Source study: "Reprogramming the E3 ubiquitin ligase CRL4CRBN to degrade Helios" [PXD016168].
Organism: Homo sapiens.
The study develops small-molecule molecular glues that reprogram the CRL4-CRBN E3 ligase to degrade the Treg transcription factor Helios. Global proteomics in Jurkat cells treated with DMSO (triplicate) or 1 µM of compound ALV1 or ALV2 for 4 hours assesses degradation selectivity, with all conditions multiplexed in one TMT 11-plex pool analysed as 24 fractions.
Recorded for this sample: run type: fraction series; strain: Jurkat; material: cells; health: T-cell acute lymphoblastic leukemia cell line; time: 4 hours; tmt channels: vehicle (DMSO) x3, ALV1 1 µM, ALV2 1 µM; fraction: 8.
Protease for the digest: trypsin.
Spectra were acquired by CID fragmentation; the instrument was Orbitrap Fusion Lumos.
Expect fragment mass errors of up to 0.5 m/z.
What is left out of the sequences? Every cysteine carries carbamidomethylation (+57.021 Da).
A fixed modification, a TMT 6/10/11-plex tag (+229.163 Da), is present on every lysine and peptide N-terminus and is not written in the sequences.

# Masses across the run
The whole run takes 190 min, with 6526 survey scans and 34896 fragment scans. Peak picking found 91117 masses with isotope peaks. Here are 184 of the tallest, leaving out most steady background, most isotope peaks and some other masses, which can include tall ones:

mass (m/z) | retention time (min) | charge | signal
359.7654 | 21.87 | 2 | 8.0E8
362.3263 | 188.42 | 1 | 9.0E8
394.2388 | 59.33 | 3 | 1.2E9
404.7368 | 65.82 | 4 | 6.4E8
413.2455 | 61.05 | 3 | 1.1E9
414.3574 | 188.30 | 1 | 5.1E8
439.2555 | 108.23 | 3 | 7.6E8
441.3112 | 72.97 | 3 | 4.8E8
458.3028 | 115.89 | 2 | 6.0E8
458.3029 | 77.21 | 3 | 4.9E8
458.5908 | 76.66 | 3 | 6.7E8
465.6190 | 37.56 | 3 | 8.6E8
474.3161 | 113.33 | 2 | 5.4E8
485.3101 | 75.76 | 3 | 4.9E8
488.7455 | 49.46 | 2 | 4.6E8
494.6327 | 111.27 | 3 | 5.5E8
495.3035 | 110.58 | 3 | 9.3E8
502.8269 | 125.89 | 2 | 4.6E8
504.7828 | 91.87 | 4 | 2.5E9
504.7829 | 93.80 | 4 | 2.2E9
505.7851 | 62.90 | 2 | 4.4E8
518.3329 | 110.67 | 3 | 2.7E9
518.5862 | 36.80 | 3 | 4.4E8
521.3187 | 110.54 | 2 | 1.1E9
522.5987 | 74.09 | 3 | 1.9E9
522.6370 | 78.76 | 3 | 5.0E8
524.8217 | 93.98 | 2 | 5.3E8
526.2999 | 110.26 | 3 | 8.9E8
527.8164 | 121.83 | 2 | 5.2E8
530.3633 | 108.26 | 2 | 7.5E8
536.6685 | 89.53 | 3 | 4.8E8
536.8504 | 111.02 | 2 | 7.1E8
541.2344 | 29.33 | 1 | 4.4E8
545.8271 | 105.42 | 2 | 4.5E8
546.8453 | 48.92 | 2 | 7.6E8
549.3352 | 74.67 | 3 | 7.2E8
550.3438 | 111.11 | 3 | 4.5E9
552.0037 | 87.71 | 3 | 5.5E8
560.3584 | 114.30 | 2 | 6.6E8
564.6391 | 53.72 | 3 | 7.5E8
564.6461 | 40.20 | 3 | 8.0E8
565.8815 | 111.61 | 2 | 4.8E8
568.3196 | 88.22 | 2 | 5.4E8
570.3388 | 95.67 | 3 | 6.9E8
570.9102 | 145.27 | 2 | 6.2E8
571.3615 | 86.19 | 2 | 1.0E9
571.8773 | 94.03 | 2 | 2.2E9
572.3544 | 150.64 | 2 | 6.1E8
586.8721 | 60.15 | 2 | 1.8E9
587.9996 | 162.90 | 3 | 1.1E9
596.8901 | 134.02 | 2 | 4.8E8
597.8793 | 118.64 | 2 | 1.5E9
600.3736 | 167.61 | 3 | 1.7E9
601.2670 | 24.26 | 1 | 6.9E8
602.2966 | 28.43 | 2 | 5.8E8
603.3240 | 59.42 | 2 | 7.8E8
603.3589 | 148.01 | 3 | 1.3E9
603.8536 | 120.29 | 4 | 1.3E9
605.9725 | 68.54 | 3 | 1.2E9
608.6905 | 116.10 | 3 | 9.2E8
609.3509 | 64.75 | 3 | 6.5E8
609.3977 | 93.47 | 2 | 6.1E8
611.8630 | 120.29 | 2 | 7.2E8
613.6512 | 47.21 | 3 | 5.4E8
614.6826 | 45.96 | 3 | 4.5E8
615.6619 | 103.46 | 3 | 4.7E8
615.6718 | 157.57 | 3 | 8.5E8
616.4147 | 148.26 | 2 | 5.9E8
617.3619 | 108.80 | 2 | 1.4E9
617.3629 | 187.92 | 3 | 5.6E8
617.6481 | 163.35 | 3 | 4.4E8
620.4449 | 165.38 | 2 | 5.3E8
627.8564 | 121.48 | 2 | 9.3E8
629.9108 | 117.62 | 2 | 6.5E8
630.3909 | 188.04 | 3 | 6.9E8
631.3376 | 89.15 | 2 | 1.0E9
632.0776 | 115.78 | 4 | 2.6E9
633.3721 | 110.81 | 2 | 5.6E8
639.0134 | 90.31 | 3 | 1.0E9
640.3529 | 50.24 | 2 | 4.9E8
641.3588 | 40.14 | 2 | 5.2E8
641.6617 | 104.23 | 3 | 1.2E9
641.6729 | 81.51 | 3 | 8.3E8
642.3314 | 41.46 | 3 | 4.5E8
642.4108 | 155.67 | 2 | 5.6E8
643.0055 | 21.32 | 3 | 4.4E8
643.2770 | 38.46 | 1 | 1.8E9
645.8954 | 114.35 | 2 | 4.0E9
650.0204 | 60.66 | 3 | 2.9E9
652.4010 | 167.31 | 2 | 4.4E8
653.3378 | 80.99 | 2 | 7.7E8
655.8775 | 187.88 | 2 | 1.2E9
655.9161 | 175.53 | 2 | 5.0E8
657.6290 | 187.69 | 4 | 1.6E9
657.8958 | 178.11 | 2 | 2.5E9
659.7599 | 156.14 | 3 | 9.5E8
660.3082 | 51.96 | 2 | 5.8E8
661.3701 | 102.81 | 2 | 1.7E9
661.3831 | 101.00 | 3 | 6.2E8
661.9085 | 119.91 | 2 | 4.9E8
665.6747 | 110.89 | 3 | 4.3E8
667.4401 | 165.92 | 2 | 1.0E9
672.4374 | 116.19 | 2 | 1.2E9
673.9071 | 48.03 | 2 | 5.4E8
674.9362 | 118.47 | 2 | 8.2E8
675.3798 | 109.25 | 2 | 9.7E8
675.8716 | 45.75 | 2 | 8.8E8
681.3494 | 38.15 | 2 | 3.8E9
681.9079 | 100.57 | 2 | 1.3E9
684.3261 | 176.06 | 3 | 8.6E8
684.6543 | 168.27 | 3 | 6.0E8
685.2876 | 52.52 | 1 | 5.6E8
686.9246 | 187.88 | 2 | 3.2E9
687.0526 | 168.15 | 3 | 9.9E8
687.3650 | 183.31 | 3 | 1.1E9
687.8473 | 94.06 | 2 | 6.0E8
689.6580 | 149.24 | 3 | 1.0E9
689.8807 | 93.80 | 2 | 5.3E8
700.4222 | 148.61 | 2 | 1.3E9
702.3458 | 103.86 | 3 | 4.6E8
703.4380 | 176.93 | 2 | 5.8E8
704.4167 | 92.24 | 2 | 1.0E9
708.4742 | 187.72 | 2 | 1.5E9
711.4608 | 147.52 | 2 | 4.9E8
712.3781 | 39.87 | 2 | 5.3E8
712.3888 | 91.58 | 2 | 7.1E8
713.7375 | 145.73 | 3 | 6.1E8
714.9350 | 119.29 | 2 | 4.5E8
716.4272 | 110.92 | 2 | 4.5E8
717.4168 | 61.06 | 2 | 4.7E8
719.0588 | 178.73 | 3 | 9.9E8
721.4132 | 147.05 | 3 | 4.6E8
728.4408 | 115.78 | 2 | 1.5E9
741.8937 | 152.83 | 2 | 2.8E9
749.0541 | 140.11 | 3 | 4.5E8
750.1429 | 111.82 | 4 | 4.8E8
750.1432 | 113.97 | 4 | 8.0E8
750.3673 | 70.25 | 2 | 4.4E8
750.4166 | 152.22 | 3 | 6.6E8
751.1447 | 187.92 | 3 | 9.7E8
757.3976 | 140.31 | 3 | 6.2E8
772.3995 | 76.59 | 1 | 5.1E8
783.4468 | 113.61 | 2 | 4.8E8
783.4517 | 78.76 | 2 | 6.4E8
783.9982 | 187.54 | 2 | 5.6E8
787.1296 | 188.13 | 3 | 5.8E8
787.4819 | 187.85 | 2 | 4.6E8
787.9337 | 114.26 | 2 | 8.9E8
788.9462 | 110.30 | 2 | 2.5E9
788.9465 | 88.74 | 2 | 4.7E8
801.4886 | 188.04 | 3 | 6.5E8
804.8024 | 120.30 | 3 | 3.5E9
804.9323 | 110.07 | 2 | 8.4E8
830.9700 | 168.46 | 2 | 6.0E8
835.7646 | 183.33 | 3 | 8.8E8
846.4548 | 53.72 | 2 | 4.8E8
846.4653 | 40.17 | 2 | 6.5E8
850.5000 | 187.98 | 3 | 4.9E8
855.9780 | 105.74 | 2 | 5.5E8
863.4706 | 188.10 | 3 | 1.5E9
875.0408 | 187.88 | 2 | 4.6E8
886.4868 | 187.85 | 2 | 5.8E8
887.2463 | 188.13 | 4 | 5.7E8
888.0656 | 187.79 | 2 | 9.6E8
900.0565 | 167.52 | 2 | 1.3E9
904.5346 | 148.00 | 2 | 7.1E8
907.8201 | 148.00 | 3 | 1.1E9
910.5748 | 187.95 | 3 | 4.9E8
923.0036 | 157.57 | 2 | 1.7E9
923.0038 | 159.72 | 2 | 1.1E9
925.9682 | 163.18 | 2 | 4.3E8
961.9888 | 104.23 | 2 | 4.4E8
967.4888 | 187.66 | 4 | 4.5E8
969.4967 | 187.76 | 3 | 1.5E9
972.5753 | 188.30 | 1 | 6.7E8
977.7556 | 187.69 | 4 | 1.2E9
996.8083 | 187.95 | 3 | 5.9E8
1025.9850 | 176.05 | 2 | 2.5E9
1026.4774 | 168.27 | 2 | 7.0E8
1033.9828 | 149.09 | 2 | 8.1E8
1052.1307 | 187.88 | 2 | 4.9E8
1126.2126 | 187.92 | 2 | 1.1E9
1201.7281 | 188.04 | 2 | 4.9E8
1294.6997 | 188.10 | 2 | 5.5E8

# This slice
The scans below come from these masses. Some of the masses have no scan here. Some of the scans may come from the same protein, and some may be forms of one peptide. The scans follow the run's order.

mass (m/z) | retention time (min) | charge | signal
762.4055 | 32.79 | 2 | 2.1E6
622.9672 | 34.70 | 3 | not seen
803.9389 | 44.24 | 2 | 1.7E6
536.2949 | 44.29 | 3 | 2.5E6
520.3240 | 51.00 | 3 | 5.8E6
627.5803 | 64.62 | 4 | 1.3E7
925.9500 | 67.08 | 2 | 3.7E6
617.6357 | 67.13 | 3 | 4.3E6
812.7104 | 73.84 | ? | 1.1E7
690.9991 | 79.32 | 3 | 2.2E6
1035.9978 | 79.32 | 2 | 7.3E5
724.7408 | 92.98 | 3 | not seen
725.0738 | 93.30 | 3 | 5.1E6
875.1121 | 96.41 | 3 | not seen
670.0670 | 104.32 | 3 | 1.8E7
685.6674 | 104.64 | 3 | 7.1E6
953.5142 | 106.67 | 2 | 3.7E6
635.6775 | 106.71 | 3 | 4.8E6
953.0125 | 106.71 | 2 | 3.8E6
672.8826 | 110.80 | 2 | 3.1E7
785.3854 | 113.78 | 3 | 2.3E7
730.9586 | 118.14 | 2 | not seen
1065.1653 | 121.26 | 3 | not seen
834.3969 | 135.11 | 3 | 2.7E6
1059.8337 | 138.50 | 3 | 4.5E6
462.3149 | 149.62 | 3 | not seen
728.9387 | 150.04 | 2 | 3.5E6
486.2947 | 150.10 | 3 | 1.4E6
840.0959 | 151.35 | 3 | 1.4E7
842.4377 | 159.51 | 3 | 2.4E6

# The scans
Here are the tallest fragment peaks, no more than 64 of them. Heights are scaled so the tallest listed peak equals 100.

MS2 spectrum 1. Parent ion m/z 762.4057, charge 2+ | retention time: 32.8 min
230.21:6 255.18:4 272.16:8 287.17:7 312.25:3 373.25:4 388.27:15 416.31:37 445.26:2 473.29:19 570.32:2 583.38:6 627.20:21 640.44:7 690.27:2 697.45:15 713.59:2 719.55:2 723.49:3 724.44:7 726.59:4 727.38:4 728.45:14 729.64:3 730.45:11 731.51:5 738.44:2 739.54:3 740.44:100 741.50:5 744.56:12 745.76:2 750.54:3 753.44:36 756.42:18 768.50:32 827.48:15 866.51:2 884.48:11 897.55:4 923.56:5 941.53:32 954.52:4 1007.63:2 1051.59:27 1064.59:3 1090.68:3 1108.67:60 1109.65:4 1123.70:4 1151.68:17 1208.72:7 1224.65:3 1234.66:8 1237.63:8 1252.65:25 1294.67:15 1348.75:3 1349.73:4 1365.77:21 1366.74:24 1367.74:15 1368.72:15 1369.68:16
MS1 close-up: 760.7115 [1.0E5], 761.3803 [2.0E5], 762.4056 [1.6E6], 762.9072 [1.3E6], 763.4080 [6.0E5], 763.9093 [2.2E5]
Peaks accounted for: 272.16 is y2 +PR, 373.25 is y3 +T, 583.38 is y5 +PL, 640.44 is y6 +G, 697.45 is y7 +G, 768.50 is y8 +A, 897.55 is y9 +E, 954.52 is y10 +G, 1051.59 is y11 +P, 1108.67 is y12 +G, 1237.63 is y13 +E, 287.17 is b1 +G, 416.31 is b2 +E, 473.29 is b3 +G, 570.32 is b4 +P, 756.42 is b6 +GE, 827.48 is b7 +A, 884.48 is b8 +G, 941.53 is b9 +G, 1151.68 is b11 +PL, 1252.65 is b12 +T, 1349.73 is b13 +P, 255.18 is y2-NH3, 750.54 is y8-H2O, 1090.68 is y12-H2O, 738.44 is b6-H2O, 866.51 is b8-H2O, 923.56 is b9-H2O, 1234.66 is b12-H2O, 388.27 is a2, 445.26 is a3, 728.45 is a6, 1123.70 is a11, 1224.65 is a12, 753.44 is precursor-H2O 2+, 1109.65 is y12 M+1
Leading candidate: GEGPGEAGGPLTPR (0.99)
From: ETS domain-containing transcription factor ERF (ERF, P50548)

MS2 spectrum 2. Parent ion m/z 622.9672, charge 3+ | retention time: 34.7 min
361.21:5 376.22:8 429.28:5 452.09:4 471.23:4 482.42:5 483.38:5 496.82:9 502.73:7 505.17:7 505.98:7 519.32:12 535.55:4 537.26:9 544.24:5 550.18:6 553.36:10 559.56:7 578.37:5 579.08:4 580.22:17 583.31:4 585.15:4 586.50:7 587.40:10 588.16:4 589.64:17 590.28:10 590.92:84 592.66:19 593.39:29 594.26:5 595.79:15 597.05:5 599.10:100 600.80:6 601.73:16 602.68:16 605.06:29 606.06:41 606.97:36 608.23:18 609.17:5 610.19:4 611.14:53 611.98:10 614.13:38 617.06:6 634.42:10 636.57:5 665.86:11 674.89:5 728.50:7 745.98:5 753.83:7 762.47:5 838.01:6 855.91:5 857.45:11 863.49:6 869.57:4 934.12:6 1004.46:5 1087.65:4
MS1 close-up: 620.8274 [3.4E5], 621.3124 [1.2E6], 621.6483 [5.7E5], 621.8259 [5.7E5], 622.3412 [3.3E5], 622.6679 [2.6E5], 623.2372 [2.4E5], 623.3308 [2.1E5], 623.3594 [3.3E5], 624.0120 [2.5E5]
Peaks accounted for: 361.21 is y2 +WR, 519.32 is y4 +GT, 634.42 is y5 +D, 762.47 is y6 +Q, 863.49 is y7 +T, 505.98 is y8 2+ +M(ox), 471.23 is b2 +QI, 599.10 is b3 +Q, 728.50 is b4 +E, 857.45 is b5 +E, 1004.46 is b6 +M(ox), 553.36 is b7 2+ +T, 674.89 is b9 2+ +QD, 496.82 is y8-H2O 2+, 608.23 is b8-H2O 2+, 665.86 is b9-H2O 2+
Leading candidate: QIQEEM(ox)TQDGTWR (0.99)
From: Cell division cycle-associated protein 4 (CDCA4, Q9BXL8)

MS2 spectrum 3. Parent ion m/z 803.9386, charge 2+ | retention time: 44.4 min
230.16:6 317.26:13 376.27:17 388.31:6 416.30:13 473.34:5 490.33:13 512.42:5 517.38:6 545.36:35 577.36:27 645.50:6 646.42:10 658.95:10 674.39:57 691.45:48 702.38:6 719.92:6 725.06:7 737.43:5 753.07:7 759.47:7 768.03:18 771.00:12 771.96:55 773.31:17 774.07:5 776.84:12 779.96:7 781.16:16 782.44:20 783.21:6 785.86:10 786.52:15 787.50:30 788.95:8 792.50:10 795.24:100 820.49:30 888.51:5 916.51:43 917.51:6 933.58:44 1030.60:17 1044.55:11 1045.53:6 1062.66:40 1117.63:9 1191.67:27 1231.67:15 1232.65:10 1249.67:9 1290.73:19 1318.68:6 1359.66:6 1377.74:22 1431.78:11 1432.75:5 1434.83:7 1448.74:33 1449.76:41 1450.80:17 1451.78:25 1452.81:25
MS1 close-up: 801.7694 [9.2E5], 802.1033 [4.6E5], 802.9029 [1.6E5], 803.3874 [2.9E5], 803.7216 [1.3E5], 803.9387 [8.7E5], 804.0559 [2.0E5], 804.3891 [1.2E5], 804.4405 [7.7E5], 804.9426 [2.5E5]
Peaks accounted for: 376.27 is y1 +K, 490.33 is y2 +N, 577.36 is y3 +S, 691.45 is y4 +N, 820.49 is y5 +E, 933.58 is y6 +L, 1062.66 is y7 +E, 1191.67 is y8 +E, 1290.73 is y9 +V, 317.26 is b1 +S, 416.30 is b2 +V, 545.36 is b3 +E, 674.39 is b4 +E, 787.50 is b5 +L, 916.51 is b6 +E, 1030.60 is b7 +N, 1117.63 is b8 +S, 1231.67 is b9 +N, 473.34 is y2-NH3, 1044.55 is y7-H2O, 388.31 is a2, 517.38 is a3, 646.42 is a4, 759.47 is a5, 888.51 is a6, 795.24 is precursor-H2O 2+, 917.51 is b6 M+1, 1232.65 is b9 M+1
Leading candidate: SVEELENSNK (0.99)
From: CASP8-associated protein 2 (CASP8AP2, Q9UKL3)

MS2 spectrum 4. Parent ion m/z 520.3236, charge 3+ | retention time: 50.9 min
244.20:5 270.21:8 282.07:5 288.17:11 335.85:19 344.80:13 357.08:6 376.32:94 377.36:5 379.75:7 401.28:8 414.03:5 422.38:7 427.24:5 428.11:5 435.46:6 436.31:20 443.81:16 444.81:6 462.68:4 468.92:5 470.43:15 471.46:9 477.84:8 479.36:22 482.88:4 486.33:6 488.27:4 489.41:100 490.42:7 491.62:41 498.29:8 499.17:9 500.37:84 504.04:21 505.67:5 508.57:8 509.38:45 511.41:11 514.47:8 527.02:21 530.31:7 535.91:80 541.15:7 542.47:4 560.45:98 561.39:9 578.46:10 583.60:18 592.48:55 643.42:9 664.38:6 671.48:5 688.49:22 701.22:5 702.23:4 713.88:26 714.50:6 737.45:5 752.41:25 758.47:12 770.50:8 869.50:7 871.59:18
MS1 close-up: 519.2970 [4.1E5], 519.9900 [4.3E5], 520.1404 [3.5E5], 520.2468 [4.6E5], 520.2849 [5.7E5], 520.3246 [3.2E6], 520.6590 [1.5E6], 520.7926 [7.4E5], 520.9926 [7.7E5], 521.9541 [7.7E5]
Peaks accounted for: no ion series assigned
Leading candidate: no reliable match

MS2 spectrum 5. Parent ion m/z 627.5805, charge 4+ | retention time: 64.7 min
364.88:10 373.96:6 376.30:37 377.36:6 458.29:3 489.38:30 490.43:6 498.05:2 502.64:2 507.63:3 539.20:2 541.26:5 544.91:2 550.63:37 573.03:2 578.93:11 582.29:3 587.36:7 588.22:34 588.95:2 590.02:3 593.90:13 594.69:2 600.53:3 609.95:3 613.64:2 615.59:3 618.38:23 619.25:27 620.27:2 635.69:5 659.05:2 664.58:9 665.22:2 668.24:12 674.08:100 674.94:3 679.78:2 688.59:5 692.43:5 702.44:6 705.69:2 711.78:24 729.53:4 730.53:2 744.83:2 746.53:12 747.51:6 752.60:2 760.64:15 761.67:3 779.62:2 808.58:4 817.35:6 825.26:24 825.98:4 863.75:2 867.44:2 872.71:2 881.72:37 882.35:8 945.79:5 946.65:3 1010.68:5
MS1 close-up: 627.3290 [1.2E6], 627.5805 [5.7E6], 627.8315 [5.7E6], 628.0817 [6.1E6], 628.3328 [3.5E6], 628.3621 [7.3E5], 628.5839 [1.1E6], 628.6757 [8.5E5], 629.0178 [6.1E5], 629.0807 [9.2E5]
Peaks accounted for: 376.30 is y1 +K, 489.38 is y2 +L, 618.38 is y3 +E, 746.53 is y4 +Q, 688.59 is y9 2+, 458.29 is b2 +EV, 587.36 is b3 +E, 760.64 is b10 2+, 825.26 is b11 2+ +E, 550.63 is b11 3+, 881.72 is b12 2+ +L, 588.22 is b12 3+, 674.08 is b14 3+ +QE, 377.36 is y1 M+1, 490.43 is y2 M+1
Leading candidate: EVECQQEHIHELQELK (0.99)
From: Centrosome-associated protein CEP250 (CEP250, Q9BV73)

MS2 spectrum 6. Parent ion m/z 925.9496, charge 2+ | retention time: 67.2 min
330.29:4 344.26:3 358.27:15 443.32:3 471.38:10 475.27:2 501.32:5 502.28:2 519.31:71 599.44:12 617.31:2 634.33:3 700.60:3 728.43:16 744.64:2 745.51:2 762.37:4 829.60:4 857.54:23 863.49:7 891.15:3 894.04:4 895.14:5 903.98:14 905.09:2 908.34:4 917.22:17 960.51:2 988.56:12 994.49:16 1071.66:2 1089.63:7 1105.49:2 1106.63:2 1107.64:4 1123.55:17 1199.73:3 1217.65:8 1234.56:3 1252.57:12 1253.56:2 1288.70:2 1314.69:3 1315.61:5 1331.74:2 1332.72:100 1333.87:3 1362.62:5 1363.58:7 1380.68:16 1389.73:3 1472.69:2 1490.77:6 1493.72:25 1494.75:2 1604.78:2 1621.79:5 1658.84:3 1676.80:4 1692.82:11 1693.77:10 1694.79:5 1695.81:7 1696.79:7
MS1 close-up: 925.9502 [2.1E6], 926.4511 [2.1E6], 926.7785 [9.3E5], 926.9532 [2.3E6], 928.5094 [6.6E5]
Compared with scan 2, this peptide measures about 16.00 Da lighter. Recurring here: that scan's b2, b3, b4, b5, y4, y5, y6 and y7. Shifted by that mass: scan 2's b6 to 988.56.
Peaks accounted for: 519.31 is y4, 634.33 is y5 +D, 762.37 is y6 +Q, 863.49 is y7 +T, 994.49 is y8 +M, 1123.55 is y9 +E, 1252.57 is y10 +E, 1380.68 is y11 +Q, 1493.72 is y12 +I, 358.27 is b1 +Q, 471.38 is b2 +I, 599.44 is b3 +Q, 728.43 is b4 +E, 857.54 is b5 +E, 988.56 is b6 +M, 1089.63 is b7 +T, 1217.65 is b8 +Q, 1332.72 is b9 +D, 1389.73 is b10 +G, 1490.77 is b11 +T, 1676.80 is b12 +W, 344.26 is y2-NH3, 501.32 is y4-H2O, 617.31 is y5-NH3, 1105.49 is y9-H2O, 1234.56 is y10-H2O, 1362.62 is y11-H2O, 1363.58 is y11-NH3, 1071.66 is b7-H2O, 1199.73 is b8-H2O, 1314.69 is b9-H2O, 1315.61 is b9-NH3, 1472.69 is b11-H2O, 1658.84 is b12-H2O, 330.29 is a1, 443.32 is a2, 700.60 is a4, 829.60 is a5, 917.22 is precursor-H2O 2+, 1253.56 is y10 M+1, 1333.87 is b9 M+1, 1494.75 is y12 M+1
Leading candidate: QIQEEMTQDGTWR (0.99)
From: Cell division cycle-associated protein 4 (CDCA4, Q9BXL8)

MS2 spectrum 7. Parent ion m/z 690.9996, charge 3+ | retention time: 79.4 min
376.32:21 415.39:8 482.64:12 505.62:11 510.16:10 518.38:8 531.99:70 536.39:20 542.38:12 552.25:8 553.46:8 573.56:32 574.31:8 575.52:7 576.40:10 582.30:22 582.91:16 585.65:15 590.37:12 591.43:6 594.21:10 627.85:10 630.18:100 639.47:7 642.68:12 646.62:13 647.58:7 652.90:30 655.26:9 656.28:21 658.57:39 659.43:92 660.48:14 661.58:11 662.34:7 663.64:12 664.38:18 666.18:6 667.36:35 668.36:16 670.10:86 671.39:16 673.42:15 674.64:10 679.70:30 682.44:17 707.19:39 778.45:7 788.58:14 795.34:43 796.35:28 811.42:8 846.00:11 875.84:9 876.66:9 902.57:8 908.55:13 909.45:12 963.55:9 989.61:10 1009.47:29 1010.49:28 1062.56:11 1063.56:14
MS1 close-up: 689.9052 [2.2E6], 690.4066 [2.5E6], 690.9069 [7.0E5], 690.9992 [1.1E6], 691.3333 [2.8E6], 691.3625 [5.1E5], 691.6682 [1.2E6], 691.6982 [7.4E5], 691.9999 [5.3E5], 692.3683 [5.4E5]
Peaks accounted for: 552.25 is y4, 667.36 is y5 +D, 795.34 is y6 +Q, 908.55 is y7 +I, 1009.47 is y8 +T, 505.62 is y8 2+, 590.37 is b3 +CLS, 963.55 is b6 +VCN, 1062.56 is b7 +V, 531.99 is b7 2+, 582.30 is b8 2+ +T, 778.45 is y6-NH3, 671.39 is b4-H2O, 573.56 is b8-H2O 2+, 630.18 is b9-H2O 2+, 591.43 is b3 M+1, 668.36 is y5 M+1, 796.35 is y6 M+1
Leading candidate: CLSVCNVTIQDTM(ox)ER (0.90)
From: Wings apart-like protein homolog (WAPL, Q7Z5K2)

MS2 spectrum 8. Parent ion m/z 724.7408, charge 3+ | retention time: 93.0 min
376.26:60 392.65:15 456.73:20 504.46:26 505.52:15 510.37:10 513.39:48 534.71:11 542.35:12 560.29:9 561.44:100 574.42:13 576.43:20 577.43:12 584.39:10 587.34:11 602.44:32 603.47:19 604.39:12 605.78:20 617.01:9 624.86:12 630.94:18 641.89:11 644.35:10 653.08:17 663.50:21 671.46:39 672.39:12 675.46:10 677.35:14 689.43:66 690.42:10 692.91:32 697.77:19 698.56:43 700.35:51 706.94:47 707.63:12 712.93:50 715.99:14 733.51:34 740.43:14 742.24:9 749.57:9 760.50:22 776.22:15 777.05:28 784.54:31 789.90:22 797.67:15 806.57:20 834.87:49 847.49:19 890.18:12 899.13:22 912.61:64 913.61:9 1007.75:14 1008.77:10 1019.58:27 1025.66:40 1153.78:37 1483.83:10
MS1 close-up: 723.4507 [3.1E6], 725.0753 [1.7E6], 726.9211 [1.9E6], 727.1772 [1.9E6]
Peaks accounted for: 376.26 is y1 +K, 504.46 is y2 +Q, 561.44 is y3 +G, 689.43 is y4 +Q, 760.50 is y5 +A, 847.49 is y6 +S, 1019.58 is y8 +GD, 510.37 is y8 2+, 574.42 is y9 2+ +Q, 630.94 is y10 2+ +L, 542.35 is b3 +VNV, 671.46 is b4 +E, 784.54 is b5 +L, 912.61 is b6 +Q, 1025.66 is b7 +L, 513.39 is b7 2+, 1153.78 is b8 +Q, 605.78 is b9 2+ +G, 663.50 is b10 2+ +D, 706.94 is b11 2+ +S, 1483.83 is b12 +A, 806.57 is b13 2+ +Q, 834.87 is b14 2+ +G, 899.13 is b15 2+ +Q, 1007.75 is b7-H2O, 733.51 is b12-H2O 2+, 797.67 is b13-H2O 2+, 890.18 is b15-H2O 2+, 672.39 is b4 M+1, 690.42 is y4 M+1, 913.61 is b6 M+1, 1008.77 is b7-H2O M+1
Leading candidate: VNVELQLQGDSAQGQK (0.99)
From: Centrosome-associated protein CEP250 (CEP250, Q9BV73)

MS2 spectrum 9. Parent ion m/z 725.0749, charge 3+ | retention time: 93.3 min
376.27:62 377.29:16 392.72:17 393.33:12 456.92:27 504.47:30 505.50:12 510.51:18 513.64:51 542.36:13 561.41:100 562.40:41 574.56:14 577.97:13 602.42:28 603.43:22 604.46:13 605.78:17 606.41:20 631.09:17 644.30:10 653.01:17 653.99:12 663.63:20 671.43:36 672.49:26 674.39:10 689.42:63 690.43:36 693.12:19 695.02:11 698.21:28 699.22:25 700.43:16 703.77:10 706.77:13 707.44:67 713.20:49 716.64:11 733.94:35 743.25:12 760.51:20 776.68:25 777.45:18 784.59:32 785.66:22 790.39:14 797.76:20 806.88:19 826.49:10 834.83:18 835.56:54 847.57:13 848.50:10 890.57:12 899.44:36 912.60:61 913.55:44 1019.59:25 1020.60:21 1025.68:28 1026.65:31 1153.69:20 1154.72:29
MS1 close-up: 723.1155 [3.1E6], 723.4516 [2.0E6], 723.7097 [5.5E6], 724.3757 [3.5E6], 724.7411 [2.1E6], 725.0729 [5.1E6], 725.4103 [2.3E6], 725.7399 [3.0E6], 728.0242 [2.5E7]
Peaks accounted for: 376.27 is y1 +K, 504.47 is y2 +Q, 561.41 is y3 +G, 689.42 is y4 +Q, 760.51 is y5 +A, 847.57 is y6 +S, 1019.59 is y8 +GD, 510.51 is y8 2+, 574.56 is y9 2+ +Q, 631.09 is y10 2+ +L, 695.02 is y11 2+ +Q, 542.36 is b3 +VNV, 671.43 is b4 +E, 784.59 is b5 +L, 912.60 is b6 +Q, 1025.68 is b7 +L, 1153.69 is b8 +Q, 663.63 is b10 2+ +GD, 899.44 is b15 2+, 377.29 is y1 M+1, 505.50 is y2 M+1, 562.40 is y3 M+1, 690.43 is y4 M+1, 913.55 is b6 M+1
Leading candidate: VNVELQLQGDSAQGQK with an M+1 precursor (0.95)
From: Centrosome-associated protein CEP250 (CEP250, Q9BV73)

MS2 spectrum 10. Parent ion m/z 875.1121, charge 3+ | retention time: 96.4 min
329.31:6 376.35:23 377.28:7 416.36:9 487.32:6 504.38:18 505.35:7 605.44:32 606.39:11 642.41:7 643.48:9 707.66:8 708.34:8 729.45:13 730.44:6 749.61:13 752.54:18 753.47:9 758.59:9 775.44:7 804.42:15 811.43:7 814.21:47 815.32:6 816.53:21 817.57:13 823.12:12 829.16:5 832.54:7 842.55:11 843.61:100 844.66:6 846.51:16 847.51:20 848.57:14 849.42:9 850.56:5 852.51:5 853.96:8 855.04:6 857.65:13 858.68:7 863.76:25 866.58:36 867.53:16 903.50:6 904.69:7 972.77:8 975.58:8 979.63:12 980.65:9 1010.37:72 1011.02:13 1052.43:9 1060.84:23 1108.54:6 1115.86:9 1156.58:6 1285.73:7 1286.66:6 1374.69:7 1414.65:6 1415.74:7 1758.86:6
Peaks accounted for: 376.35 is y1 +K, 504.38 is y2 +Q, 605.44 is y3 +T, 752.54 is y4 +F, 866.58 is y5 +N, 979.63 is y6 +I, 1108.54 is y7 +E, 904.69 is y13 2+, 329.31 is b1 +V, 416.36 is b2 +S, 642.41 is b4 +PE, 729.45 is b5 +S, 816.53 is b6 +S, 1156.58 is b9 +PDQ, 1285.73 is b10 +E, 643.48 is b10 2+, 1414.65 is b11 +E, 758.59 is b12 2+ +T, 823.12 is b13 2+ +E, 1010.37 is b16 2+ +INF, 1060.84 is b17 2+ +T, 487.32 is y2-NH3, 749.61 is b12-H2O 2+, 814.21 is b13-H2O 2+, 1115.86 is b18-H2O 2+, 377.28 is y1 M+1, 505.35 is y2 M+1, 606.39 is y3 M+1, 730.44 is b5 M+1, 753.47 is y4 M+1, 817.57 is b6 M+1, 867.53 is y5 M+1, 980.65 is y6 M+1, 1286.66 is b10 M+1, 1415.74 is b11 M+1
Leading candidate: VSPESSPDQEETEINFTQK (0.99)
From: E3 ubiquitin-protein ligase RNF168 (RNF168, Q8IYW5)

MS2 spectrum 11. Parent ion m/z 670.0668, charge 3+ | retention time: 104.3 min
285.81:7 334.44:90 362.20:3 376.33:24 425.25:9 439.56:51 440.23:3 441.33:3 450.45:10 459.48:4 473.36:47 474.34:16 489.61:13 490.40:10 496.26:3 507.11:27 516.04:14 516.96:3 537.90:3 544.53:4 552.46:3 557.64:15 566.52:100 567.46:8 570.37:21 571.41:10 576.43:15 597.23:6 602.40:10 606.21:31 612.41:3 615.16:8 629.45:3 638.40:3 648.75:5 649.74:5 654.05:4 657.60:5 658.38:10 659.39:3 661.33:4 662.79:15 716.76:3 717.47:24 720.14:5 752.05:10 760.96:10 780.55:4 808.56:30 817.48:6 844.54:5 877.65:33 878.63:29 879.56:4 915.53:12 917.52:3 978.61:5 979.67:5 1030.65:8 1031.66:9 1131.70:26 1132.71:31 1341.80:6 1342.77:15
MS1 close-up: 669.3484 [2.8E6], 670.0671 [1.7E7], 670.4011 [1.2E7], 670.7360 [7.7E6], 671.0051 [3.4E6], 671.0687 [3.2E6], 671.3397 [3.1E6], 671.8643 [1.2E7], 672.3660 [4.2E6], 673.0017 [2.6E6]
Peaks accounted for: 376.33 is y1 +K, 473.36 is y2 +P, 570.37 is y3 +P, 285.81 is y3 2+, 334.44 is y4 2+ +P, 780.55 is y5 +L, 877.65 is y6 +P, 439.56 is y6 2+, 978.61 is y7 +T, 658.38 is b6, 917.52 is b9 +GTT, 459.48 is b9 2+, 1030.65 is b10 +L, 516.04 is b10 2+, 1131.70 is b11 +T, 566.52 is b11 2+, 1341.80 is b13 +PL, 720.14 is b14 2+ +P, 552.46 is y3-H2O, 638.40 is y10-H2O 2+, 450.45 is b9-H2O 2+, 507.11 is b10-H2O 2+, 557.64 is b11-H2O 2+, 606.21 is b12-H2O 2+, 571.41 is y3 M+1, 659.39 is b6 M+1
Leading candidate: GSGAGVGTTLTPLPPPK (0.99)
From: INO80 complex subunit E (INO80E, Q8NBZ0)

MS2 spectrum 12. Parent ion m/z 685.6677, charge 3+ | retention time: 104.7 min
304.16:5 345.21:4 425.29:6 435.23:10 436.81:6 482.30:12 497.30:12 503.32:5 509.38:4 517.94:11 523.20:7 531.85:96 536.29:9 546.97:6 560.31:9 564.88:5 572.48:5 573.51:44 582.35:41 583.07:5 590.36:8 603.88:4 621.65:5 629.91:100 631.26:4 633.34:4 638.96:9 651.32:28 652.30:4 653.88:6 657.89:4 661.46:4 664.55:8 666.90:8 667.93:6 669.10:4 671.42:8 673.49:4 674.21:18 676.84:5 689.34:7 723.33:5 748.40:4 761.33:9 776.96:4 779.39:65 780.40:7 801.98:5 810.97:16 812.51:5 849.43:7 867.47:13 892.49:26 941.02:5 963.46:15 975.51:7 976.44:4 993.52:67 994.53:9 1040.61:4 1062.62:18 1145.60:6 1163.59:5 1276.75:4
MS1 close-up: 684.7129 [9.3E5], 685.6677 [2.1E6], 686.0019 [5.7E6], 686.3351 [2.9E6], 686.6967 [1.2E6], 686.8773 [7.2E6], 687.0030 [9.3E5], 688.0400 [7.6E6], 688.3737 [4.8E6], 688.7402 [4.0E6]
Relative to scan 7, this peptide measures about 16.00 Da lighter. Shared peaks include that scan's b3, b6, b7, b7 2+ and b8 2+. Shifted by that mass: scan 7's y4 to 536.29, y5 to 651.32, y6 to 779.39, y7 to 892.49, y8 to 993.52.
Peaks accounted for: 304.16 is y2 +ER, 435.23 is y3 +M, 536.29 is y4 +T, 651.32 is y5 +D, 779.39 is y6 +Q, 892.49 is y7 +I, 993.52 is y8 +T, 497.30 is y8 2+, 546.97 is y9 2+ +V, 603.88 is y10 2+ +N, 776.96 is y13 2+ +SVC, 503.32 is b2 +CL, 590.36 is b3 +S, 689.34 is b4 +V, 849.43 is b5 +C, 963.46 is b6 +N, 482.30 is b6 2+, 1062.62 is b7 +V, 531.85 is b7 2+, 1163.59 is b8 +T, 582.35 is b8 2+, 1276.75 is b9 +I, 638.96 is b9 2+, 810.97 is b12 2+ +QDT, 941.02 is b14 2+ +ME, 633.34 is y5-H2O, 761.33 is y6-H2O, 975.51 is y8-H2O, 671.42 is b4-H2O, 1145.60 is b8-H2O, 573.51 is b8-H2O 2+, 629.91 is b9-H2O 2+, 801.98 is b12-H2O 2+, 867.47 is b13-H2O 2+, 661.46 is a4, 652.30 is y5 M+1, 780.40 is y6 M+1, 994.53 is y8 M+1
Leading candidate: CLSVCNVTIQDTMER (0.99)
From: Wings apart-like protein homolog (WAPL, Q7Z5K2)

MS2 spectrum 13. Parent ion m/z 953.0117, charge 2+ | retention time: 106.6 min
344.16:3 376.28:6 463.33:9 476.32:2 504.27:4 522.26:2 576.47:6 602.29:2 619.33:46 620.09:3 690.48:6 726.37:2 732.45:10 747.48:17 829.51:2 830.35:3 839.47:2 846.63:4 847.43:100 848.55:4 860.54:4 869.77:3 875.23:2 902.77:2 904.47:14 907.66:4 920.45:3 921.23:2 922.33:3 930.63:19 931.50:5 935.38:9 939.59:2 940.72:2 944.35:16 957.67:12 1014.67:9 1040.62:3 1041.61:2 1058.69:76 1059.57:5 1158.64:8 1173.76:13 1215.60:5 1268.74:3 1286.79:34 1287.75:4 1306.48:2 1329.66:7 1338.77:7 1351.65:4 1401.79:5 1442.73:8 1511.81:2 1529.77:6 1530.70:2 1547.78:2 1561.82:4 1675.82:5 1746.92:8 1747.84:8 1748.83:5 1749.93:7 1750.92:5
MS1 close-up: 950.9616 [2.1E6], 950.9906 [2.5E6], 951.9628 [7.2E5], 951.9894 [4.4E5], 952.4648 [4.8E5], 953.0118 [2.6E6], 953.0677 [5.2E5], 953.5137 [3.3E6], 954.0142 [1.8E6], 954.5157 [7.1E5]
Peaks accounted for: 376.28 is y1 +K, 463.33 is y2 +S, 576.47 is y3 +L, 690.48 is y4 +N, 747.48 is y5 +G, 860.54 is y6 +L, 957.67 is y7 +P, 1058.69 is y8 +T, 1173.76 is y9 +D, 1286.79 is y10 +I, 1401.79 is y11 +D, 1561.82 is y12 +C, 344.16 is b1 +N, 504.27 is b2 +C, 619.33 is b3 +D, 732.45 is b4 +I, 847.43 is b5 +D, 1158.64 is b8 +TPL, 1215.60 is b9 +G, 1329.66 is b10 +N, 1442.73 is b11 +L, 1529.77 is b12 +S, 939.59 is y7-H2O, 1040.62 is y8-H2O, 1268.74 is y10-H2O, 602.29 is b3-NH3, 829.51 is b5-H2O, 830.35 is b5-NH3, 1511.81 is b12-H2O, 476.32 is a2, 920.45 is a6, 944.35 is precursor-H2O 2+, 848.55 is b5 M+1, 1059.57 is y8 M+1, 1287.75 is y10 M+1, 1530.70 is b12 M+1
Leading candidate: NCDIDTPLGNLSK (0.99)
From: DNA replication ATP-dependent helicase/nuclease DNA2 (DNA2, P51530)

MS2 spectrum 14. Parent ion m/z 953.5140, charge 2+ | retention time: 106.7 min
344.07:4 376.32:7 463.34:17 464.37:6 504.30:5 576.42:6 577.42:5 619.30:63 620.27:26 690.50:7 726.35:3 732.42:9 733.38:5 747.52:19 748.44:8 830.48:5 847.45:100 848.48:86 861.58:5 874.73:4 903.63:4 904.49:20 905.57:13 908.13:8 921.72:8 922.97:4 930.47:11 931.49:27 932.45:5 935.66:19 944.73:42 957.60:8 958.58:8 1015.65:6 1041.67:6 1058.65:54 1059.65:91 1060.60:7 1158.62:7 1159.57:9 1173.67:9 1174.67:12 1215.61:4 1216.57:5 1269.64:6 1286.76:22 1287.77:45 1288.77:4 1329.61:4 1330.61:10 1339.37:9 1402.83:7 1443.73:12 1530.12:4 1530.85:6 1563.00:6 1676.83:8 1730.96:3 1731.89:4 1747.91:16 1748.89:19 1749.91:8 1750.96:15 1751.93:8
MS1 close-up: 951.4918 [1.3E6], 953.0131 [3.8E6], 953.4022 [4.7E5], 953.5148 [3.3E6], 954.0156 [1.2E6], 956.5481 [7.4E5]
Peaks accounted for: 376.32 is y1 +K, 463.34 is y2 +S, 576.42 is y3 +L, 690.50 is y4 +N, 747.52 is y5 +G, 957.60 is y7 +PL, 1058.65 is y8 +T, 1173.67 is y9 +D, 1286.76 is y10 +I, 504.30 is b2 +NC, 619.30 is b3 +D, 732.42 is b4 +I, 847.45 is b5 +D, 1158.62 is b8 +TPL, 1215.61 is b9 +G, 1329.61 is b10 +N, 1041.67 is y8-NH3, 830.48 is b5-NH3, 930.47 is b6-H2O, 931.49 is b6-NH3, 464.37 is y2 M+1, 620.27 is b3 M+1, 733.38 is b4 M+1, 748.44 is y5 M+1, 932.45 is b6-NH3 M+1
Leading candidate: NCDIDTPLGNLSK with an M+1 precursor (0.85) / NCDIDTPLGN(deam)LSK (0.10)
From: DNA replication ATP-dependent helicase/nuclease DNA2 (DNA2, P51530)

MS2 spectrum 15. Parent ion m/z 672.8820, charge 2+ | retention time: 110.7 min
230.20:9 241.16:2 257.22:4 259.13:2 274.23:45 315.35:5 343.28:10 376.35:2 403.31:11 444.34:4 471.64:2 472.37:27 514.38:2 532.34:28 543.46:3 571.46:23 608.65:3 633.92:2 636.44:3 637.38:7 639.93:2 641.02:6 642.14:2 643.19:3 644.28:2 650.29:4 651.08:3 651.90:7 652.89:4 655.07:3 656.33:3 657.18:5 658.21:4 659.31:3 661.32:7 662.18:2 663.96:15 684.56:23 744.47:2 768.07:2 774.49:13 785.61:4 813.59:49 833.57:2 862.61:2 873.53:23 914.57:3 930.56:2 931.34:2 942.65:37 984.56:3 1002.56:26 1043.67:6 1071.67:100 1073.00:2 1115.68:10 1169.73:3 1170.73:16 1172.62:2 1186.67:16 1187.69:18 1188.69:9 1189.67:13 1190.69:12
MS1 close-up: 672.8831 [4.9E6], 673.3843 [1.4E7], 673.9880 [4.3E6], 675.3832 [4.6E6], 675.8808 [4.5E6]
Peaks accounted for: 274.23 is y2 +VR, 403.31 is y3 +E, 532.34 is y4 +E, 661.32 is y5 +E, 774.49 is y6 +L, 873.53 is y7 +V, 1002.56 is y8 +E, 343.28 is b1 +L, 472.37 is b2 +E, 571.46 is b3 +V, 684.56 is b4 +L, 813.59 is b5 +E, 942.65 is b6 +E, 1071.67 is b7 +E, 1170.73 is b8 +V, 257.22 is y2-NH3, 514.38 is y4-H2O, 984.56 is y8-H2O, 315.35 is a1, 444.34 is a2, 543.46 is a3, 785.61 is a5, 914.57 is a6, 1043.67 is a7, 663.96 is precursor-H2O 2+, 662.18 is y5 M+1
Leading candidate: LEVLEEEVR (0.99)
From: Coiled-coil domain-containing protein 88B (CCDC88B, A6NC98)

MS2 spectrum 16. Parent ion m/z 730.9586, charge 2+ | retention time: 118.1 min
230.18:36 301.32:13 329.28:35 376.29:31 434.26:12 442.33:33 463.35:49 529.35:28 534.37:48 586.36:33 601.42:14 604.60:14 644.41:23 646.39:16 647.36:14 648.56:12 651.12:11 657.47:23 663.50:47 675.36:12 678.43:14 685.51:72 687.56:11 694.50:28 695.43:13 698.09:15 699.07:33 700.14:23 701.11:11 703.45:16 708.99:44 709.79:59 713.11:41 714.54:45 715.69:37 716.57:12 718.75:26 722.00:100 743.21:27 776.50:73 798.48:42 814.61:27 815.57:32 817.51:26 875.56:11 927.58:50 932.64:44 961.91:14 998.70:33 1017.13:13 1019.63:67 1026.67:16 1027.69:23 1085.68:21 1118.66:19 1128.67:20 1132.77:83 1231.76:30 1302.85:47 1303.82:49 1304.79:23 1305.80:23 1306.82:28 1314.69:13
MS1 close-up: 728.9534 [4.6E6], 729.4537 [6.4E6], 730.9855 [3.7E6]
Peaks accounted for: 376.29 is y1 +K, 463.35 is y2 +S, 534.37 is y3 +A, 663.50 is y4 +E, 776.50 is y5 +L, 875.56 is y6 +V, 932.64 is y7 +G, 1019.63 is y8 +S, 1132.77 is y9 +L, 329.28 is b1 +V, 442.33 is b2 +L, 529.35 is b3 +S, 586.36 is b4 +G, 685.51 is b5 +V, 798.48 is b6 +L, 927.58 is b7 +E, 998.70 is b8 +A, 1085.68 is b9 +S, 646.39 is y4-NH3, 301.32 is a1, 657.47 is a5, 722.00 is precursor-H2O 2+
Leading candidate: VLSGVLEASK (0.99)
From: Coiled-coil domain-containing protein 88B (CCDC88B, A6NC98)

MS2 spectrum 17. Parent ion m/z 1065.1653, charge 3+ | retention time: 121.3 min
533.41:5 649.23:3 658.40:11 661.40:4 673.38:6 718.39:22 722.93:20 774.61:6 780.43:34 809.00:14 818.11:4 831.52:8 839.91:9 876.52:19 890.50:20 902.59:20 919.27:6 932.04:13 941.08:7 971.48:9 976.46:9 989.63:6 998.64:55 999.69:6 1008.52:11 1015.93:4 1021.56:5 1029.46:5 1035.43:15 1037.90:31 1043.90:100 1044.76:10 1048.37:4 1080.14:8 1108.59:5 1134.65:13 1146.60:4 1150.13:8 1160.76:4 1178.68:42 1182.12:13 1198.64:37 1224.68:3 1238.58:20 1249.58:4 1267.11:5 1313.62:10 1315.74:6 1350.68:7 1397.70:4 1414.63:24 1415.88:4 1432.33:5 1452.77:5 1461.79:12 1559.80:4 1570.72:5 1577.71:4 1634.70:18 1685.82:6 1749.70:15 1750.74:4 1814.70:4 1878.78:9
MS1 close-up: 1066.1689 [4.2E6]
Peaks accounted for: 661.40 is y5, 718.39 is y6 +G, 831.52 is y7 +I, 1035.43 is y9 +GM(ox), 1198.64 is y10 +Y, 1313.62 is y11 +D, 1414.63 is y12 +T, 1577.71 is y13 +Y, 1634.70 is y14 +G, 818.11 is y14 2+, 1749.70 is y15 +D, 1878.78 is y16 +E, 1008.52 is y17 2+ +H, 1146.60 is y19 2+ +YL, 1432.33 is y24 2+, 673.38 is b4, 774.61 is b5 +T, 902.59 is b6 +Q, 1178.68 is b8 +YL, 1315.74 is b9 +H, 658.40 is b9 2+, 722.93 is b10 2+ +E, 1559.80 is b11 +D, 780.43 is b11 2+, 890.50 is b13 2+ +GY, 941.08 is b14 2+ +T, 998.64 is b15 2+ +D, 1080.14 is b16 2+ +Y, 1108.59 is b17 2+ +G, 1182.12 is b18 2+ +M(ox), 1238.58 is b19 2+ +I, 1267.11 is b20 2+ +G, 1461.79 is b23 2+ +CTQ, 1160.76 is b8-H2O, 932.04 is b14-H2O 2+, 989.63 is b15-H2O 2+, 1452.77 is b23-H2O 2+, 809.00 is b12 2+ or y14-H2O 2+, 1750.74 is y15 M+1
Leading candidate: TTQLTQYLHEDGYTDYGM(ox)IGCTQPR (0.99)
From: Pre-mRNA-splicing factor ATP-dependent RNA helicase PRP16 (DHX38, Q92620)

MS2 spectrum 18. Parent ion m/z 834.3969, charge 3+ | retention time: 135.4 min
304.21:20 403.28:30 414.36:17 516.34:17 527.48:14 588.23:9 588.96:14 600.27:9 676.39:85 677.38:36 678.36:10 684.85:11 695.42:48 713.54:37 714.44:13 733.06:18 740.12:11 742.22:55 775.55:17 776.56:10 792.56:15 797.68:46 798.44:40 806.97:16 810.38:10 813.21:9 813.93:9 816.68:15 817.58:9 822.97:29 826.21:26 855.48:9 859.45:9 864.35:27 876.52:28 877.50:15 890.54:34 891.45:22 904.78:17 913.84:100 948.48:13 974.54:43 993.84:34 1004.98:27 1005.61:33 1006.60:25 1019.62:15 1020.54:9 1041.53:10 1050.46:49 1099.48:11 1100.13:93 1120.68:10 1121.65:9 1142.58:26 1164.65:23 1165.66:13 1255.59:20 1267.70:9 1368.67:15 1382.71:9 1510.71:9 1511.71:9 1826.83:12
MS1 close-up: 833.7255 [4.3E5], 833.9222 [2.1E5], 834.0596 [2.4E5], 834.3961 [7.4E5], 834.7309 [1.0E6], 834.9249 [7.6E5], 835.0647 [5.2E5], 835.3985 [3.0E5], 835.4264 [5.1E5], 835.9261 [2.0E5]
Peaks accounted for: 304.21 is y2 +ER, 403.28 is y3 +V, 516.34 is y4 +I, 676.39 is y5 +C, 775.55 is y6 +V, 890.54 is y7 +D, 1019.62 is y8 +E, 1120.68 is y9 +T, 813.21 is y13 2+, 600.27 is b3 +LEQ, 713.54 is b4 +I, 876.52 is b5 +Y, 1005.61 is b6 +E, 742.22 is b10 2+, 864.35 is b12 2+ +ED, 913.84 is b13 2+ +V, 993.84 is b14 2+ +C, 1050.46 is b15 2+ +I, 1099.48 is b16 2+ +V, 695.42 is b4-H2O, 859.45 is b5-NH3, 733.06 is b10-H2O 2+, 797.68 is b11-H2O 2+, 677.38 is y5 M+1, 714.44 is b4 M+1, 776.56 is y6 M+1, 877.50 is b5 M+1, 891.45 is y7 M+1, 1006.60 is b6 M+1, 1020.54 is y8 M+1, 1121.65 is y9 M+1
Leading candidate: LEQIYECTDTEDVCIVER (0.99)
From: WD repeat domain phosphoinositide-interacting protein 2 (WIPI2, Q9Y4P8)

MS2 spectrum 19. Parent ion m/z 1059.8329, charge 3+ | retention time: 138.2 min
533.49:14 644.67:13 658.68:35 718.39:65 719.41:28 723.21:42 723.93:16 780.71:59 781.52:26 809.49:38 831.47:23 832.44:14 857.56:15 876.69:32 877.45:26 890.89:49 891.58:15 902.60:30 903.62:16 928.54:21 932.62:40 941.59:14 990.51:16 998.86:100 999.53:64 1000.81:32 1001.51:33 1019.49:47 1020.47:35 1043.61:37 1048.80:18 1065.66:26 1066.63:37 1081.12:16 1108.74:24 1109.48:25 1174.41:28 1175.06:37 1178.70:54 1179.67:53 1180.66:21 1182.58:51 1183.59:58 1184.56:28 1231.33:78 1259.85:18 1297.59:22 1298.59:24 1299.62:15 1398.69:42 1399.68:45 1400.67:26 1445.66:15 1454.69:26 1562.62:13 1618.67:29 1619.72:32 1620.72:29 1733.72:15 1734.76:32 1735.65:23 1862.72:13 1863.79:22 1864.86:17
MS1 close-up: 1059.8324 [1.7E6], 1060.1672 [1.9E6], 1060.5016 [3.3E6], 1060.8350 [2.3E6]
Compared with scan 17, this peptide measures about 16.00 Da lighter. Recurring here: scan 17's b8, b9 2+, b10 2+, b13 2+, b15 2+, b17 2+, y6 and y7. Moved by the same mass, divided by the ion's charge: that scan's b18 2+ to 1174.41, y9 to 1019.49, y10 to 1182.58, y11 to 1297.59, y12 to 1398.69.
Peaks accounted for: 718.39 is y6, 831.47 is y7 +I, 1019.49 is y9 +GM, 1182.58 is y10 +Y, 1297.59 is y11 +D, 1398.69 is y12 +T, 1618.67 is y14 +GY, 1733.72 is y15 +D, 1862.72 is y16 +E, 1000.81 is y17 2+ +H, 902.60 is b6, 1065.66 is b7 +Y, 533.49 is b7 2+, 1178.70 is b8 +L, 658.68 is b9 2+ +H, 723.21 is b10 2+ +E, 890.89 is b13 2+ +DGY, 998.86 is b15 2+ +TD, 1108.74 is b17 2+ +YG, 1174.41 is b18 2+ +M, 1001.51 is y9-H2O, 719.41 is y6 M+1, 832.44 is y7 M+1, 903.62 is b6 M+1, 1020.47 is y9 M+1, 1399.68 is y12 M+1, 1619.72 is y14 M+1
Leading candidate: TTQLTQYLHEDGYTDYGMIGCTQPR (0.99)
From: Pre-mRNA-splicing factor ATP-dependent RNA helicase PRP16 (DHX38, Q92620)

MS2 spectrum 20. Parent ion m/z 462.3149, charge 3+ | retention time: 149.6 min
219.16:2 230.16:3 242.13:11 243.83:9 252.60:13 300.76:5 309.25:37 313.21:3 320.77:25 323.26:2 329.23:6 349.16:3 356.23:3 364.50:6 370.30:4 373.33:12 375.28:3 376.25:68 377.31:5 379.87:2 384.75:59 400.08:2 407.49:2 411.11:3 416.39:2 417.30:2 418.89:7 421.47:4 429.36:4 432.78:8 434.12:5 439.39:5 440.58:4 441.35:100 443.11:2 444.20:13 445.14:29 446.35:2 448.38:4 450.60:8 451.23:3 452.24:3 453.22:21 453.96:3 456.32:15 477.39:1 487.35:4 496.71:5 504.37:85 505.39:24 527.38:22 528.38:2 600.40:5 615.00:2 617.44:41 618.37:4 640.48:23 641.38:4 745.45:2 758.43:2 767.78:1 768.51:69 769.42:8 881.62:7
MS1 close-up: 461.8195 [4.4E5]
Peaks accounted for: 376.25 is y1 +K, 504.37 is y2 +Q, 252.60 is y2 2+, 617.44 is y3 +L, 309.25 is y3 2+, 745.45 is y4 +Q, 373.33 is y4 2+, 456.32 is b2 +LL, 527.38 is b3 +A, 640.48 is b4 +L, 320.77 is b4 2+, 768.51 is b5 +Q, 384.75 is b5 2+, 881.62 is b6 +L, 441.35 is b6 2+, 487.35 is y2-NH3, 600.40 is y3-NH3, 377.31 is y1 M+1, 528.38 is b3 M+1, 618.37 is y3 M+1, 641.38 is b4 M+1, 769.42 is b5 M+1
Leading candidate: LLALQLQK (0.99)
From: E3 ubiquitin-protein ligase RNF168 (RNF168, Q8IYW5)

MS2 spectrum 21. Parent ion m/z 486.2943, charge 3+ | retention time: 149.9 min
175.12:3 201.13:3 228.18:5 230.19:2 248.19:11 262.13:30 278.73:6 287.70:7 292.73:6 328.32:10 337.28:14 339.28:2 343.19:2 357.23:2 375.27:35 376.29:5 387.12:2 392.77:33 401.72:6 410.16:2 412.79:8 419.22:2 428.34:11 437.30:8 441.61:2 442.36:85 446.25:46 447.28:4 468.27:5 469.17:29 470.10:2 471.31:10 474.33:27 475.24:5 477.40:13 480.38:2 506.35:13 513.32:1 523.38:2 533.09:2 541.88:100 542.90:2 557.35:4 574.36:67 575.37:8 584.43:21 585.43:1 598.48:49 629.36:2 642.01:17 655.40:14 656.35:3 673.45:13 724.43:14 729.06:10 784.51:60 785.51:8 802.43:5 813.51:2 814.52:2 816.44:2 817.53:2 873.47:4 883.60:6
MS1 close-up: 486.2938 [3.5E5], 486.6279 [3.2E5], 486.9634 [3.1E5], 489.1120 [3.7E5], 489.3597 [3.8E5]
Peaks accounted for: 175.12 is y1 +R, 262.13 is y2 +S, 375.27 is y3 +L, 446.25 is y4 +A, 574.36 is y5 +Q, 287.70 is y5 2+, 673.45 is y6 +V, 337.28 is y6 2+, 802.43 is y7 +E, 401.72 is y7 2+, 873.47 is y8 +A, 437.30 is y8 2+, 471.31 is b2 +QL, 584.43 is b3 +L, 784.51 is b5 +AE, 392.77 is b5 2+, 883.60 is b6 +V, 442.36 is b6 2+, 506.35 is b7 2+ +Q, 541.88 is b8 2+ +A, 598.48 is b9 2+ +L, 642.01 is b10 2+ +S, 357.23 is y3-H2O, 557.35 is y5-NH3, 278.73 is y5-H2O 2+, 328.32 is y6-H2O 2+ or b4 2+, 428.34 is y8-H2O 2+ or y4-H2O, 655.40 is b4 or y6-H2O, 376.29 is y3 M+1, 447.28 is y4 M+1, 575.37 is y5 M+1, 585.43 is b3 M+1, 785.51 is b5 M+1
Leading candidate: QLLAEVQALSR (0.99)
From: Coiled-coil domain-containing protein 88B (CCDC88B, A6NC98)

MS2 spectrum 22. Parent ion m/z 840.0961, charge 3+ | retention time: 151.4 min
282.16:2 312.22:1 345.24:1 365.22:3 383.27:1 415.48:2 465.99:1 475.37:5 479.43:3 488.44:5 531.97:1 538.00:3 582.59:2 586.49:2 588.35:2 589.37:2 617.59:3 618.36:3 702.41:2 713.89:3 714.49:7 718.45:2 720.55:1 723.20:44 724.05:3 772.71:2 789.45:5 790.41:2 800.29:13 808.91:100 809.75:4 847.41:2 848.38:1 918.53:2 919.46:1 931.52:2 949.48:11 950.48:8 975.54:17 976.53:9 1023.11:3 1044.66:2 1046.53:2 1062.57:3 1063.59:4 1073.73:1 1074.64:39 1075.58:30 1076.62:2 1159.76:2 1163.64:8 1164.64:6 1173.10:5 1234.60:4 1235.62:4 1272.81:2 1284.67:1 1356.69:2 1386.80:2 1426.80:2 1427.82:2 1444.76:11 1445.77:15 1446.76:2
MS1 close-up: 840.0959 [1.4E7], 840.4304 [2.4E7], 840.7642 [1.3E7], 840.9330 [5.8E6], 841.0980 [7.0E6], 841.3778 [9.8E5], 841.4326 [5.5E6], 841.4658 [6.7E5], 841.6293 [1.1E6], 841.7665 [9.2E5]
Peaks accounted for: 312.22 is y2 +HR, 588.35 is y4 +LY, 702.41 is y5 +N, 789.45 is y6 +S, 949.48 is y7 +C, 1062.57 is y8 +L, 1163.64 is y9 +T, 1234.60 is y10 +A, 1444.76 is y12 +PL, 723.20 is y12 2+, 718.45 is b4, 847.41 is b5 +E, 918.53 is b6 +A, 975.54 is b7 +G, 1074.64 is b8 +V, 1427.82 is y12-NH3, 713.89 is y12-H2O 2+, 589.37 is a3, 790.41 is y6 M+1, 848.38 is b5 M+1, 919.46 is b6 M+1, 950.48 is y7 M+1, 976.53 is b7 M+1, 1075.58 is b8 M+1, 1164.64 is y9 M+1
Leading candidate: SWNTEAGVPLATLCSNLYHR (0.99)
From: Schlafen family member 5 (SLFN5, Q08AF3)

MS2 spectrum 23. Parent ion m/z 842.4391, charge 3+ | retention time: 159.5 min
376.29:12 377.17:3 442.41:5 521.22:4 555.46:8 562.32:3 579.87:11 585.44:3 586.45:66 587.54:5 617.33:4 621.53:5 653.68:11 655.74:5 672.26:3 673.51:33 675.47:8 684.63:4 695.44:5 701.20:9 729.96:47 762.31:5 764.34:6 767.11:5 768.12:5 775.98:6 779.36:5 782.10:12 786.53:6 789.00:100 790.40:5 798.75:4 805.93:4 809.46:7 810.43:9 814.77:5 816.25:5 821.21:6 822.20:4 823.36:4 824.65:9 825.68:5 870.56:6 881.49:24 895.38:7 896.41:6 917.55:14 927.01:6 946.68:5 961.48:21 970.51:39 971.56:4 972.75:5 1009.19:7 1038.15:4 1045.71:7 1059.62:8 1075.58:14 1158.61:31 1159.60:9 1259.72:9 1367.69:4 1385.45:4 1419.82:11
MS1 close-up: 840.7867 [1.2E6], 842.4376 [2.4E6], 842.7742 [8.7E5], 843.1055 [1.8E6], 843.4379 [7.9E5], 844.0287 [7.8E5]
Peaks accounted for: 376.29 is y1 +K, 586.45 is y3 +PL, 673.51 is y4 +S, 786.53 is y5 +L, 946.68 is y6 +C, 1367.69 is y9 +TCC, 442.41 is b2 +VL, 555.46 is b3 +I, 1059.62 is b7, 1158.61 is b8 +V, 579.87 is b8 2+, 1259.72 is b9 +T, 1419.82 is b10 +C, 790.40 is b11 2+ +C, 870.56 is b12 2+ +C, 927.01 is b13 2+ +L, 970.51 is b14 2+ +S, 1075.58 is b16 2+ +PL, 789.00 is y11-H2O 2+, 961.48 is b14-H2O 2+, 377.17 is y1 M+1, 587.54 is y3 M+1, 1159.60 is b8 M+1
Leading candidate: VLICESQVTCCCLSPLK (0.99)
From: Cytoplasmic dynein 2 intermediate chain 1 (DYNC2I1, Q8WVS4)

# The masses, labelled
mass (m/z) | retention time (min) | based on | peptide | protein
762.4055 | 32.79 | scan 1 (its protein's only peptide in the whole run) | GEGPGEAGGPLTPR | ERF (rests on one peptide)
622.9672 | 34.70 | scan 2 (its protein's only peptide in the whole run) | QIQEEM(ox)TQDGTWR | CDCA4 (rests on one peptide)
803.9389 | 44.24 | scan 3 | SVEELENSNK | CASP8AP2
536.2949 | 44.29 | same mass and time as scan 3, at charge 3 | SVEELENSNK | CASP8AP2
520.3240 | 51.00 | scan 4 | unassigned | -
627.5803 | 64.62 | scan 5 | EVECQQEHIHELQELK | CEP250
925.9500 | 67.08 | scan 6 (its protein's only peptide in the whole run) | QIQEEMTQDGTWR | CDCA4 (rests on one peptide)
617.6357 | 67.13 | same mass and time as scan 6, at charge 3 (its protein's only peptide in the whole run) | QIQEEMTQDGTWR | CDCA4 (rests on one peptide)
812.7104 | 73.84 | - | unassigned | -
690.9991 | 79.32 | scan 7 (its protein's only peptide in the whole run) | CLSVCNVTIQDTM(ox)ER | WAPL (rests on one peptide)
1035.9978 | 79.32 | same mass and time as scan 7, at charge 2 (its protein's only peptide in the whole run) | CLSVCNVTIQDTM(ox)ER | WAPL (rests on one peptide)
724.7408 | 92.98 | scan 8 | VNVELQLQGDSAQGQK | CEP250
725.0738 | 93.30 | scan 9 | VNVELQLQGDSAQGQK with an M+1 precursor | CEP250
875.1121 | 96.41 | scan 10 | VSPESSPDQEETEINFTQK | RNF168
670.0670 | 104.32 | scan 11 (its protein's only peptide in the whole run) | GSGAGVGTTLTPLPPPK | INO80E (rests on one peptide)
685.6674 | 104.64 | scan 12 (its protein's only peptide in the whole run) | CLSVCNVTIQDTMER | WAPL (rests on one peptide)
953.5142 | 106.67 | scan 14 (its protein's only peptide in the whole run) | NCDIDTPLGNLSK with an M+1 precursor | DNA2 (rests on one peptide)
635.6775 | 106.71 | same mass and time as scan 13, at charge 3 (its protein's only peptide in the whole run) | NCDIDTPLGNLSK | DNA2 (rests on one peptide)
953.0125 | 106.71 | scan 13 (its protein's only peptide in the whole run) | NCDIDTPLGNLSK | DNA2 (rests on one peptide)
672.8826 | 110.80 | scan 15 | LEVLEEEVR | CCDC88B
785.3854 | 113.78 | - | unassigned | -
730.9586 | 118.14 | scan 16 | VLSGVLEASK | CCDC88B
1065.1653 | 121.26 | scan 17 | TTQLTQYLHEDGYTDYGM(ox)IGCTQPR | DHX38
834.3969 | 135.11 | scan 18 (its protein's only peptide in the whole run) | LEQIYECTDTEDVCIVER | WIPI2 (rests on one peptide)
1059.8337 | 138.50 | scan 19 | TTQLTQYLHEDGYTDYGMIGCTQPR | DHX38
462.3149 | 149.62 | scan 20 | LLALQLQK | RNF168
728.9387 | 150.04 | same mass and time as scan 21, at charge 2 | QLLAEVQALSR | CCDC88B
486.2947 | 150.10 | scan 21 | QLLAEVQALSR | CCDC88B
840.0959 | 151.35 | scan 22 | SWNTEAGVPLATLCSNLYHR | SLFN5
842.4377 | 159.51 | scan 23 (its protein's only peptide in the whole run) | VLICESQVTCCCLSPLK | DYNC2I1 (rests on one peptide)

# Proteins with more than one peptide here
- Scans 5, 8 and 9: 2 peptides of Centrosome-associated protein CEP250 (CEP250, Q9BV73). These scans cover residues 492-507 and 1737-1752 of its 2442 residues.
- Scans 10 and 20: 2 peptides of E3 ubiquitin-protein ligase RNF168 (RNF168, Q8IYW5). These scans cover residues 410-428 and 448-455 of its 571 residues.
- Scans 15, 16 and 21: 3 peptides of Coiled-coil domain-containing protein 88B (CCDC88B, A6NC98). These scans cover residues 358-367, 1050-1058 and 1244-1254 of its 1476 residues.